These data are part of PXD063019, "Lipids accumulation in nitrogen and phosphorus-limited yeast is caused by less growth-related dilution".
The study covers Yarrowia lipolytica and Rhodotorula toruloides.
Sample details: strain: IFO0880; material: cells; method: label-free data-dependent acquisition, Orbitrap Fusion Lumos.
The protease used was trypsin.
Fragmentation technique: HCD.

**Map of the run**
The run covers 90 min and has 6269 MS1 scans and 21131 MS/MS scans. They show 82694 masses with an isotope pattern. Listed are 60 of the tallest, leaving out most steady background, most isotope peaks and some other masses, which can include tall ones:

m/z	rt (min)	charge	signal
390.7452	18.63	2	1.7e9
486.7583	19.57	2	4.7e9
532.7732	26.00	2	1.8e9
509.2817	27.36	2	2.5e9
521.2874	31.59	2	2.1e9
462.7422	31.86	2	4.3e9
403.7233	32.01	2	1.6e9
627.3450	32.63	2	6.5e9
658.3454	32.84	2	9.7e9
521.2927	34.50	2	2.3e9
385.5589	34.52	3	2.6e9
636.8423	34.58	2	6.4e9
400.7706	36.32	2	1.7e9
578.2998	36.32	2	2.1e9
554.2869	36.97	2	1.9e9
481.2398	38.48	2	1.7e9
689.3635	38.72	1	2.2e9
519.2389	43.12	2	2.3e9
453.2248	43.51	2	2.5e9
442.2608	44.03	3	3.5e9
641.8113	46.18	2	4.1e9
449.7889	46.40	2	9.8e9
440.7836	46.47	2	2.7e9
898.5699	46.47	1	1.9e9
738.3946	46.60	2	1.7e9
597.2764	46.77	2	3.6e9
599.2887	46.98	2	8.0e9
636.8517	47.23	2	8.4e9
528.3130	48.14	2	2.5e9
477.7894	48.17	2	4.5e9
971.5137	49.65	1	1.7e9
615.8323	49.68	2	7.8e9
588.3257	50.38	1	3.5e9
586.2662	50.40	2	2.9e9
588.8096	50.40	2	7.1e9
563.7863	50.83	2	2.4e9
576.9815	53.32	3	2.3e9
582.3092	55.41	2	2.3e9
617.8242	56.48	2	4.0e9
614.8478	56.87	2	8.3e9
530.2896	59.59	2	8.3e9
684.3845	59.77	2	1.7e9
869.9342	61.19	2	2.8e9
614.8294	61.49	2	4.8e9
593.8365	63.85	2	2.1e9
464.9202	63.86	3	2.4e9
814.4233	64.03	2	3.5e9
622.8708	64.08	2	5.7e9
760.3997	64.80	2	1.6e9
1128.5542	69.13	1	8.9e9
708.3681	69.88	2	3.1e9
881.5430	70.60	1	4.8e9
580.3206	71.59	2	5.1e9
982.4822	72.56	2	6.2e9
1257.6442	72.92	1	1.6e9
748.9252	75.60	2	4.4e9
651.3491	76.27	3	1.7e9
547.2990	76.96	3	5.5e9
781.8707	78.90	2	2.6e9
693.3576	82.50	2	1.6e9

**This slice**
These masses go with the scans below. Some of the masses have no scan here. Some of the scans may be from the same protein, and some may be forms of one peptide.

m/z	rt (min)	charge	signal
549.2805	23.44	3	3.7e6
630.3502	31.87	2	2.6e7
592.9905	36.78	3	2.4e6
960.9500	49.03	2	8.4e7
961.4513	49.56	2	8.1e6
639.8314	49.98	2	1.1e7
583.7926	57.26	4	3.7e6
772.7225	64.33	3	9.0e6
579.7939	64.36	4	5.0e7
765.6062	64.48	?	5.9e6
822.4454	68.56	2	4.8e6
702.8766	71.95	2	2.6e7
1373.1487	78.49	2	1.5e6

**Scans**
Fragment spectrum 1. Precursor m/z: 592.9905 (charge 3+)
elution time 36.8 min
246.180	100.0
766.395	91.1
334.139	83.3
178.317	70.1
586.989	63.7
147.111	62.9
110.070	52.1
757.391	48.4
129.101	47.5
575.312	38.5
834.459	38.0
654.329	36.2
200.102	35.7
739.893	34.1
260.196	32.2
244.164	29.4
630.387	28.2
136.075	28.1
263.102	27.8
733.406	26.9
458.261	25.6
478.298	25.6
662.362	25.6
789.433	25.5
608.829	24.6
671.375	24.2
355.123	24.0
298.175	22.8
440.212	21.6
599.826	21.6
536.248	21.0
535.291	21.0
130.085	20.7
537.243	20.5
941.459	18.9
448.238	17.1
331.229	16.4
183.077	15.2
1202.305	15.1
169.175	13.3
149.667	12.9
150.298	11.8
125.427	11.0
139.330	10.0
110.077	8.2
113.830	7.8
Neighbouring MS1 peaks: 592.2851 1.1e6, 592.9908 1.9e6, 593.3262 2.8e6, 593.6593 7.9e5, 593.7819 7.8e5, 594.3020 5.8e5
Peptide: AQVHVLTGHTATISDVK - very high, 99%
Source protein: Pre-mRNA-splicing factor PRP46 (FGENESH: predicted gene_1.361, A0A0K3C7P3)
Assignments:
- y1, 147.111
- y2, 246.180
- y4, 448.238
- y6, 662.362
- y7, 733.406
- y8, 834.459
- y13++, 671.375
- y14++, 739.893
- y15++, 789.433
- b2, 200.102
- b5, 535.291
- b12++, 608.829
- b15++, 766.395
- y1-H2O, 129.101
- y1-NH3, 130.085
- b2-NH3, 183.077
- b12-H2O++, 599.826
- b15-H2O++, 757.391
- parent-H2O+++, 586.989
- imm. H, 110.070

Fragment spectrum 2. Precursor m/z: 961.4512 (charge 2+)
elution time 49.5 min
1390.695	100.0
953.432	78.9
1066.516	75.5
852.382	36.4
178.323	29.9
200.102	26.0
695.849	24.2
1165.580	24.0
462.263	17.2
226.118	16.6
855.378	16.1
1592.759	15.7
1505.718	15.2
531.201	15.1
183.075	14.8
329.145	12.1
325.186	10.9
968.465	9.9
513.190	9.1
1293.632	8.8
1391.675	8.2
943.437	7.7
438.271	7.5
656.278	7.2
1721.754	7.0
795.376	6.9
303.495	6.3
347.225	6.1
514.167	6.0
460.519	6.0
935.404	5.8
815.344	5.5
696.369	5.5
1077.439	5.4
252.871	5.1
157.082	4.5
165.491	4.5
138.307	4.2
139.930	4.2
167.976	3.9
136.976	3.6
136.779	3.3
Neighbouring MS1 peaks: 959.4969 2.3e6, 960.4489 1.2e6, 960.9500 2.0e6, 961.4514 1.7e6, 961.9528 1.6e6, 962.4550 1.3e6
Peptide: AQESDPQVITGSMDSTVR selected as M+1 - very high, 99%
Source protein: Pre-mRNA-splicing factor PRP46 (FGENESH: predicted gene_1.361, A0A0K3C7P3)
Assignments:
- y4, 462.263
- y8, 852.382
- y9, 953.432
- y10, 1066.516
- y11, 1165.580
- y12, 1293.632
- y13, 1390.695
- y13++, 695.849
- y14, 1505.718
- y15, 1592.759
- b2, 200.102
- b3, 329.145
- b5, 531.201
- b8, 855.378
- b9, 968.465
- b2-NH3, 183.075
- b5-H2O, 513.190
- internal PQ, 226.118
- internal PQV, 325.186
- internal PQVI, 438.271

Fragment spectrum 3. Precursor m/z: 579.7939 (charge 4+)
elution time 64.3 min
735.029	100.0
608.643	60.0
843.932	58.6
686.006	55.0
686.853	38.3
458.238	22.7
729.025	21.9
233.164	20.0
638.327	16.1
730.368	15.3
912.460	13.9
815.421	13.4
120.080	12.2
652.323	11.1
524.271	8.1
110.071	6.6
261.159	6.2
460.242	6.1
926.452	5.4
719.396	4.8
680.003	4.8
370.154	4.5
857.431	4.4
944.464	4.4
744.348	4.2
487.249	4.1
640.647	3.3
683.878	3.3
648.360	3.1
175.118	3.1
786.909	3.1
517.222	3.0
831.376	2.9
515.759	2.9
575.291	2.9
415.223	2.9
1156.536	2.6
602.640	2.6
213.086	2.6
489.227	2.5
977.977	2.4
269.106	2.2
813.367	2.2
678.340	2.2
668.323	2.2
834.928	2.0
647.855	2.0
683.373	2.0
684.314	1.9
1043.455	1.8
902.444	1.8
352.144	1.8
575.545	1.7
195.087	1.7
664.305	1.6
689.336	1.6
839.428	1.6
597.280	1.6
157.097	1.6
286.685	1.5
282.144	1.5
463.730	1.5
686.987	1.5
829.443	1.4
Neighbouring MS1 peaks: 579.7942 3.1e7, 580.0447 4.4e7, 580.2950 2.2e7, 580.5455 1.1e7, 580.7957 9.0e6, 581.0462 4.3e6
Peptide: IFTMHGGLSPDLQSMEQIRR - very high, 99%
Source protein: Serine/threonine-protein phosphatase (AAT19DRAFT_11453, A0A061BFT5)
Assignments:
- y1, 175.118
- y4++, 286.685
- y7++, 460.242
- y8++, 524.271
- y10++, 638.327
- y11++, 686.853
- y11+++, 458.238
- y12++, 730.368
- y12+++, 487.249
- y13++, 786.909
- y14++, 815.421
- y15++, 843.932
- y16++, 912.460
- y16+++, 608.643
- y17++, 977.977
- y17+++, 652.323
- y18+++, 686.006
- y19+++, 735.029
- b2, 261.159
- b7, 744.348
- b8, 857.431
- b9, 944.464
- b11, 1156.536
- y7-NH3, 902.444
- y8-NH3++, 515.759
- y11-NH3++, 678.340
- y15-H2O++, 834.928
- b8-H2O, 839.428
- b9-H2O, 926.452
- b9-H2O++, 463.730
- a2, 233.164
- a8, 829.443
- parent-H2O++++, 575.291
- internal HG, 195.087
- internal PD, 213.086
- internal MH, 269.106
- internal TMH-H2O, 352.144
- internal TMH, 370.154
- internal FTMH, 517.222
- imm. H, 110.071
- imm. F, 120.080
- parent-H2O++++ isotope, 575.545

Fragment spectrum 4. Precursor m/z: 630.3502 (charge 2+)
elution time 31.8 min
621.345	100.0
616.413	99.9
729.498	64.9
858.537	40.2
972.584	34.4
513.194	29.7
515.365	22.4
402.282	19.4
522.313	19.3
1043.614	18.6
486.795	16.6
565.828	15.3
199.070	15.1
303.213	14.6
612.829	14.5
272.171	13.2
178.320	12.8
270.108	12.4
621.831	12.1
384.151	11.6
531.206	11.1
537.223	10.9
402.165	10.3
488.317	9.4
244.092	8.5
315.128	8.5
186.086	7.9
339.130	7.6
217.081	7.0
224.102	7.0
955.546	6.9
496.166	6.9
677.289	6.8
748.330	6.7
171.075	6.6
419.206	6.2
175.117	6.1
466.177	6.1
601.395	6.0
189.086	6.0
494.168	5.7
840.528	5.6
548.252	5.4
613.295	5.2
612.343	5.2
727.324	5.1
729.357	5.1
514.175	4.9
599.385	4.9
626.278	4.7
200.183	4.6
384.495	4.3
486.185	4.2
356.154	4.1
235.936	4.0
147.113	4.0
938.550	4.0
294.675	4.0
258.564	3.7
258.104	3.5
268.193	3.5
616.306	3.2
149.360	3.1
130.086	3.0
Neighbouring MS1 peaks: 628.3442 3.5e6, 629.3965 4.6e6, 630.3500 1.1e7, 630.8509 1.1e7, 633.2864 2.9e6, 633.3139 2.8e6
Peptide: ESANEITIVRK - very high, 99%
Source protein: HECT-type E3 ubiquitin transferase (FGENESH: predicted gene_6.181, A0A0K3CEP6)
Assignments:
- y1, 147.113
- y2, 303.213
- y3, 402.282
- y4, 515.365
- y5, 616.413
- y6, 729.498
- y7, 858.537
- y8, 972.584
- y8++, 486.795
- y9, 1043.614
- y9++, 522.313
- y10++, 565.828
- b2, 217.081
- b4, 402.165
- b5, 531.206
- y1-NH3, 130.086
- y5-NH3, 599.385
- y7-H2O, 840.528
- y8-NH3, 955.546
- b2-H2O, 199.070
- b3-H2O, 270.108
- b4-H2O, 384.151
- b5-H2O, 513.194
- b5-NH3, 514.175
- b6-H2O, 626.278
- b7-H2O, 727.324
- a2, 189.086
- parent-H2O++, 621.345
- parent-NH3++, 621.831
- internal AN, 186.086
- internal NE, 244.092
- internal ANE, 315.128

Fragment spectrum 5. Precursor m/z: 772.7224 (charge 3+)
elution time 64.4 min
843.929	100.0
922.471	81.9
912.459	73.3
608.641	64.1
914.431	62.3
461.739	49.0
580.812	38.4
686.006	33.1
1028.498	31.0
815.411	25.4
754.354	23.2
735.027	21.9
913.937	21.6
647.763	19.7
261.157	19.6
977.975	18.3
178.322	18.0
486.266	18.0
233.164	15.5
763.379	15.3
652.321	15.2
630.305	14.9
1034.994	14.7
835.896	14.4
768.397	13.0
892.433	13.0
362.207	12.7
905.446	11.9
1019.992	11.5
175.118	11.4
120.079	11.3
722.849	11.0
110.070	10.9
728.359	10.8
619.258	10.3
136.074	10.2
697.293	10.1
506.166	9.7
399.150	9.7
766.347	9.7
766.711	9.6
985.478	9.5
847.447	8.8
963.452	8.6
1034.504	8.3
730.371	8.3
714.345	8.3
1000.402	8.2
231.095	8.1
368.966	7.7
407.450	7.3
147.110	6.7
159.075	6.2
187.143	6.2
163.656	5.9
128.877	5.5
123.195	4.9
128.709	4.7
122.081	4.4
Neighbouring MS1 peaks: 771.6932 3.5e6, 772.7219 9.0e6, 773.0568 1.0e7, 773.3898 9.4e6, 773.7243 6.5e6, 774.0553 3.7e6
The same neutral mass as scan 3, in a different charge state and at about the same time. Recurring here: scan 3's y12++, y14++, y15++, y16++, y17++, y17+++, y18+++ and y19+++.
Peptide: IFTMHGGLSPDLQSMEQIRR - high, 90%
Source protein: Serine/threonine-protein phosphatase (AAT19DRAFT_11453, A0A061BFT5)
Assignments:
- y1, 175.118
- y9++, 580.812
- y12++, 730.371
- y14++, 815.411
- y15++, 843.929
- y16++, 912.459
- y17++, 977.975
- y17+++, 652.321
- y18++, 1028.498
- y18+++, 686.006
- y19+++, 735.027
- b2, 261.157
- b3, 362.207
- b5, 630.305
- y18-NH3++, 1019.992
- a2, 233.164
- parent-H2O+++, 766.711
- imm. H, 110.070
- imm. F, 120.079

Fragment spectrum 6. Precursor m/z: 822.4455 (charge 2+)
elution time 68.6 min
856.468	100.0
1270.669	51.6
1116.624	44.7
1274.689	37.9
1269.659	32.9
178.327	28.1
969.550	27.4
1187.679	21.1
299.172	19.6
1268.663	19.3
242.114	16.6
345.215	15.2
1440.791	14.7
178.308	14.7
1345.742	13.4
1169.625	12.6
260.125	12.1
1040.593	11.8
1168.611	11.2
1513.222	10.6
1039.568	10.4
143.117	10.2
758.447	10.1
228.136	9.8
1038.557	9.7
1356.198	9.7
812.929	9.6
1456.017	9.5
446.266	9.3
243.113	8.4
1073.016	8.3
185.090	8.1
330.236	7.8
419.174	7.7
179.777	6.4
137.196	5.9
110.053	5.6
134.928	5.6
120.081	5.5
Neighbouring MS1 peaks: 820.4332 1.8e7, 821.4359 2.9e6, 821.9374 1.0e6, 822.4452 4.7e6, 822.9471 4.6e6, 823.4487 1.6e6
Peptide: INAASAFLPLQTNQR - high, 90%
Source protein: HECT-type E3 ubiquitin transferase (FGENESH: predicted gene_6.181, A0A0K3CEP6)
Assignments:
- y7, 856.468
- y8, 969.550
- y9, 1116.624
- y11, 1274.689
- y12, 1345.742
- b2, 228.136
- b3, 299.172
- imm. F, 120.081

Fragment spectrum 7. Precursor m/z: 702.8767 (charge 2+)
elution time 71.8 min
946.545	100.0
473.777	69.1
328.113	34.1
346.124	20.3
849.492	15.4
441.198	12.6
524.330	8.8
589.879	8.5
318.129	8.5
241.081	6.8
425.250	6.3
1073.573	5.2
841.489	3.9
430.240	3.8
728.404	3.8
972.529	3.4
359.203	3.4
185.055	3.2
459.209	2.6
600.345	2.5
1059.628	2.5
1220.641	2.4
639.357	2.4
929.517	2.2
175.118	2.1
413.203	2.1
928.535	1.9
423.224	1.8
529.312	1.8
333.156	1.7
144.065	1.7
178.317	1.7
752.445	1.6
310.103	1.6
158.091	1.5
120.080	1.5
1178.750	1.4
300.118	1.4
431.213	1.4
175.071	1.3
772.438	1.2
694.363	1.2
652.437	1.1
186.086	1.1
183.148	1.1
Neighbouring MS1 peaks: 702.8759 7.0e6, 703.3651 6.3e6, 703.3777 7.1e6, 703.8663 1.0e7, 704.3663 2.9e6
Peptide: (ac)-TDSLPPIDHLVR - very high, 99%
Source protein: Pre-mRNA-splicing factor PRP46 (FGENESH: predicted gene_1.361, A0A0K3C7P3)
Assignments:
- y1, 175.118
- y4, 524.330
- y5, 639.357
- y6, 752.445
- y7, 849.492
- y7++, 425.250
- y8, 946.545
- y8++, 473.777
- y9, 1059.628
- b1, 144.065
- b3, 346.124
- b4, 459.209
- y1-NH3, 158.091
- y8-H2O, 928.535
- y8-NH3, 929.517
- b2-H2O, 241.081
- b3-H2O, 328.113
- b4-H2O, 441.198
- a3, 318.129
- a4, 431.213
- parent-NH3++, 694.363
- internal DSLP, 413.203
- internal PPID, 423.224
Probable second peptide in the scan: NAFTMLQAVAPSR (2+), giving b2 186.086, b3 333.156, y3 359.203, y4 430.240, y5 529.312, y6 600.345, y7 728.404, y8 841.489, y9 972.529, y10 1073.573, y11 1220.641

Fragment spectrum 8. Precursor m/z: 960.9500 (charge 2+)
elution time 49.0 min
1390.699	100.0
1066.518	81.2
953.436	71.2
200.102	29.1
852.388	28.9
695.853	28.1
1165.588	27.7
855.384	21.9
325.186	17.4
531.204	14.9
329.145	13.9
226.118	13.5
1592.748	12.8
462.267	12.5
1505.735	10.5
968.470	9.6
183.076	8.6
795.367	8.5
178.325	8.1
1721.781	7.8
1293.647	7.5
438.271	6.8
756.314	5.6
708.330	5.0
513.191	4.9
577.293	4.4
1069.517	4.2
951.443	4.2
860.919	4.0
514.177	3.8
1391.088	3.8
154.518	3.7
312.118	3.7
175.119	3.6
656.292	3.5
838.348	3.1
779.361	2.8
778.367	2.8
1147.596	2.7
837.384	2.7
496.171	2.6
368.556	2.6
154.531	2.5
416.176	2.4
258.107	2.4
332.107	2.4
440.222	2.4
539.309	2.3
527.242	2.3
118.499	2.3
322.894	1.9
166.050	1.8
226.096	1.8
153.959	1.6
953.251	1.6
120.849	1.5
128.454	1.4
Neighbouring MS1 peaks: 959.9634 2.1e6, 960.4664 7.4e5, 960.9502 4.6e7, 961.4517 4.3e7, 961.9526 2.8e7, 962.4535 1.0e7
Peptide: AQESDPQVITGSMDSTVR - very high, 99%
Source protein: Pre-mRNA-splicing factor PRP46 (FGENESH: predicted gene_1.361, A0A0K3C7P3)
Assignments:
- y1, 175.119
- y4, 462.267
- y5, 577.293
- y6, 708.330
- y7, 795.367
- y8, 852.388
- y9, 953.436
- y10, 1066.518
- y11, 1165.588
- y12, 1293.647
- y13, 1390.699
- y13++, 695.853
- y14, 1505.735
- y15, 1592.748
- b2, 200.102
- b3, 329.145
- b4, 416.176
- b5, 531.204
- b7, 756.314
- b8, 855.384
- b9, 968.470
- b10, 1069.517
- b2-NH3, 183.076
- b3-NH3, 312.118
- b5-H2O, 513.191
- b5-NH3, 514.177
- b9-NH3, 951.443
- internal PQ, 226.118
- internal QE, 258.107
- internal PQV, 325.186
- internal ESD, 332.107
- internal PQVI, 438.271

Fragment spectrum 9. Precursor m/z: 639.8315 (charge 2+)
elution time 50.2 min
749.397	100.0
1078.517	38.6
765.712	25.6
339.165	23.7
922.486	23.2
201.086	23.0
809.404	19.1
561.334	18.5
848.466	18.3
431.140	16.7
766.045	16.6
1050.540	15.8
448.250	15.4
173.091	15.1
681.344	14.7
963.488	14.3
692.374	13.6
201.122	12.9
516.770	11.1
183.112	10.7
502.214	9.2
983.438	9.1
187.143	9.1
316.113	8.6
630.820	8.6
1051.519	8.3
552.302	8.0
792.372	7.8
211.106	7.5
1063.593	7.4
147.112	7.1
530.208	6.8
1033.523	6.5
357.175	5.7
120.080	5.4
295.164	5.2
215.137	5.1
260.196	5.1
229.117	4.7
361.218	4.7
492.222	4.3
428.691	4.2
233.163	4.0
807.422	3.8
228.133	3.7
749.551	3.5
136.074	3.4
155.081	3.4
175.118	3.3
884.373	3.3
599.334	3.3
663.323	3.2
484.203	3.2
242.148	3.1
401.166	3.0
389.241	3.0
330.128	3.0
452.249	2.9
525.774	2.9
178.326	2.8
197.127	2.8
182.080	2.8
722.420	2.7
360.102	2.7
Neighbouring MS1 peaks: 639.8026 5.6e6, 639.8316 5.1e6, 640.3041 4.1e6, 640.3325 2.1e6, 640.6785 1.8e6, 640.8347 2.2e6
Peptide: Q(deam)VQLQEYEIK - very high, 99%
Source protein: Serine/threonine-protein phosphatase (AAT19DRAFT_11453, A0A061BFT5)
Assignments:
- y1, 147.112
- y2, 260.196
- y3, 389.241
- y4, 552.302
- y5, 681.344
- y6, 809.404
- y7, 922.486
- y8, 1050.540
- y8++, 525.774
- b2, 229.117
- b3, 357.175
- y5-H2O, 663.323
- y6-NH3, 792.372
- y8-NH3, 1033.523
- y8-H2O++, 516.770
- b2-H2O, 211.106
- b3-H2O, 339.165
- b4-H2O, 452.249
- a2, 201.122
- parent-H2O++, 630.820
- imm. Y, 136.074

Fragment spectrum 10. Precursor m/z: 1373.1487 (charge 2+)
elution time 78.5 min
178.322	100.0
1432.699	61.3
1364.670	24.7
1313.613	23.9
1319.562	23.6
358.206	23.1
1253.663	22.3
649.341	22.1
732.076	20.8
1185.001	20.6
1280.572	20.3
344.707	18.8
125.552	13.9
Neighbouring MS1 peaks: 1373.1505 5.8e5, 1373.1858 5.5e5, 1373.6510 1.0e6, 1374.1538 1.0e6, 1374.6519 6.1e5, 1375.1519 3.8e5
Peptide: QM(ox)FNPGYALFQPQAADSLTYQPNK - low, 60%
Source protein: HECT-type E3 ubiquitin transferase (FGENESH: predicted gene_6.181, A0A0K3CEP6), if the peptide is right
Assignments:
- y3, 358.206
- y5, 649.341
- y13, 1432.699
- b11, 1313.613

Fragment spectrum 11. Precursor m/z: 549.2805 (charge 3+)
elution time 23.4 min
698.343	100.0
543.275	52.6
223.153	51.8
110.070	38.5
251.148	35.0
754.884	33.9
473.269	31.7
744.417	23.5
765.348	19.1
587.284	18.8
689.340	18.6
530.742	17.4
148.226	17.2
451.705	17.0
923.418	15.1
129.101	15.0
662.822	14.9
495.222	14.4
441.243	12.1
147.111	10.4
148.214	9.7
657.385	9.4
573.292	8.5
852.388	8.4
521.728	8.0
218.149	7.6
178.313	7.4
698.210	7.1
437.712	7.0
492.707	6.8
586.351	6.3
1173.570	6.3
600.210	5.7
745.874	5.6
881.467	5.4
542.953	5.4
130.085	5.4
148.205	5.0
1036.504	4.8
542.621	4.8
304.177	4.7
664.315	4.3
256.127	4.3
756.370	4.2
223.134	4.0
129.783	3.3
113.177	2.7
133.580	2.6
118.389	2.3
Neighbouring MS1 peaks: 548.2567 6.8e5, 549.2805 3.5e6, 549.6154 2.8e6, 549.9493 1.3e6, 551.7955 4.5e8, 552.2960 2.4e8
Peptide: HIAAQEDHSALPGTAK - very high, 99%
Source protein: Elongation factor 1-beta (B0I71DRAFT_130399, A0A1D8NMS5, Yarrowia lipolytica)
Assignments:
- y1, 147.111
- y2, 218.149
- y5, 473.269
- y6, 586.351
- y7, 657.385
- y8, 744.417
- y9, 881.467
- y9++, 441.243
- y13++, 662.822
- y14++, 698.343
- y15++, 754.884
- b2, 251.148
- b7, 765.348
- b8++, 451.705
- b9++, 495.222
- b10++, 530.742
- b11, 1173.570
- b11++, 587.284
- b13++, 664.315
- y1-H2O, 129.101
- y1-NH3, 130.085
- y14-H2O++, 689.340
- y15-H2O++, 745.874
- b3-H2O, 304.177
- b10-H2O++, 521.728
- a2, 223.153
- parent-H2O+++, 543.275
- internal PGT, 256.127
- imm. H, 110.070

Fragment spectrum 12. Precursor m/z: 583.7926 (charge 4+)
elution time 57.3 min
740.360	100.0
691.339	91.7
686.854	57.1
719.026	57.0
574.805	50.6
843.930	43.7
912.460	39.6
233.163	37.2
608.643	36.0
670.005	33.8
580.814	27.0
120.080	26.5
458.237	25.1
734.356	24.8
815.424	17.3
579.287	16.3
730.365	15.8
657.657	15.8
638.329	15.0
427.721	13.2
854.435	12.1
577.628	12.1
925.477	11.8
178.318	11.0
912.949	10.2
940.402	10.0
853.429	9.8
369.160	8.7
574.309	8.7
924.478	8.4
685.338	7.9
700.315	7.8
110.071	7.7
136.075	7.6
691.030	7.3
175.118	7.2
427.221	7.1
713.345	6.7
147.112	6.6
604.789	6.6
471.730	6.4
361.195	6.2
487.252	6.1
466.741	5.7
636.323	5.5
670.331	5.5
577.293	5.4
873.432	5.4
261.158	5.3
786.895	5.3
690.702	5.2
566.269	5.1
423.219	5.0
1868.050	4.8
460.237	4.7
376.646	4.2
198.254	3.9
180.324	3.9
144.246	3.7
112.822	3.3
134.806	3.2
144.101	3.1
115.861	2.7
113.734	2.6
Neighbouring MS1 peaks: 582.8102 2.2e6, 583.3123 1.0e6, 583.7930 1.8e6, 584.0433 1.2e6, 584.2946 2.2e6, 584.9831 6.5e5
Relative to scan 3, the neutral mass is about 15.99 Da heavier. Recurring here: that scan's y11++, y11+++, y12++, y12+++, y14++, y15++, y16++ and y16+++. Shifted by that mass, divided by the ion's charge: scan 3's b8 to 873.432, y17+++ to 657.657, y18+++ to 691.339, y19+++ to 740.360.
Peptide: IFTM(ox)HGGLSPDLQSMEQIRR - very high, 99%
Source protein: Serine/threonine-protein phosphatase (AAT19DRAFT_11453, A0A061BFT5)
Assignments:
- y1, 175.118
- y7++, 460.237
- y9++, 580.814
- y10++, 638.329
- y11++, 686.854
- y11+++, 458.237
- y12++, 730.365
- y12+++, 487.252
- y14++, 815.424
- y15++, 843.930
- y16++, 912.460
- y16+++, 608.643
- y17+++, 657.657
- y18+++, 691.339
- y19+++, 740.360
- b2, 261.158
- b8, 873.432
- b9-H2O++, 471.730
- a2, 233.163
- parent-H2O++++, 579.287
- imm. H, 110.071
- imm. F, 120.080

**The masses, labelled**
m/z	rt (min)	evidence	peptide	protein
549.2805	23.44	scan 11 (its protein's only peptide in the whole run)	HIAAQEDHSALPGTAK	Elongation factor 1-beta (A0A1D8NMS5) (rests on one peptide)
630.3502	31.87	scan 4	ESANEITIVRK	HECT-type E3 ubiquitin transferase (A0A0K3CEP6)
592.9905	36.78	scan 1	AQVHVLTGHTATISDVK	Pre-mRNA-splicing factor PRP46 (A0A0K3C7P3)
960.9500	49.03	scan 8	AQESDPQVITGSMDSTVR	Pre-mRNA-splicing factor PRP46 (A0A0K3C7P3)
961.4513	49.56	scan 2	AQESDPQVITGSMDSTVR selected as M+1	Pre-mRNA-splicing factor PRP46 (A0A0K3C7P3)
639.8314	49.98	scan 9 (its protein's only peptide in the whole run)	Q(deam)VQLQEYEIK	Serine/threonine-protein phosphatase (A0A061BFT5) (rests on one peptide)
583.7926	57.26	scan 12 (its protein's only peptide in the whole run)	IFTM(ox)HGGLSPDLQSMEQIRR	Serine/threonine-protein phosphatase (A0A061BFT5) (rests on one peptide)
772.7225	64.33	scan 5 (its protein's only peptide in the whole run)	IFTMHGGLSPDLQSMEQIRR	Serine/threonine-protein phosphatase (A0A061BFT5) (rests on one peptide)
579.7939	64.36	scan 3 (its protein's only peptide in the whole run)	IFTMHGGLSPDLQSMEQIRR	Serine/threonine-protein phosphatase (A0A061BFT5) (rests on one peptide)
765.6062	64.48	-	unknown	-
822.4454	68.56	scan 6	INAASAFLPLQTNQR	HECT-type E3 ubiquitin transferase (A0A0K3CEP6)
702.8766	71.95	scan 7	(ac)-TDSLPPIDHLVR	Pre-mRNA-splicing factor PRP46 (A0A0K3C7P3)
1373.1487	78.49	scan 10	QM(ox)FNPGYALFQPQAADSLTYQPNK (uncertain)	HECT-type E3 ubiquitin transferase (A0A0K3CEP6), if the peptide is right

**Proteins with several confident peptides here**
- Scans 1, 2, 7 and 8: 3 peptides of Pre-mRNA-splicing factor PRP46 (FGENESH: predicted gene_1.361, A0A0K3C7P3). These scans cover residues 2-13 and 256-290 of its 430 residues.
- Scans 3, 5, 9 and 12: 2 peptides of Serine/threonine-protein phosphatase (AAT19DRAFT_11453, A0A061BFT5). These scans cover residues 28-37 and 170-189 of its 328 residues.
- Scans 4 and 6: 2 peptides of HECT-type E3 ubiquitin transferase (FGENESH: predicted gene_6.181, A0A0K3CEP6). These scans cover residues 2014-2024 and 2554-2568 of its 3819 residues. Scan 10 may belong here too.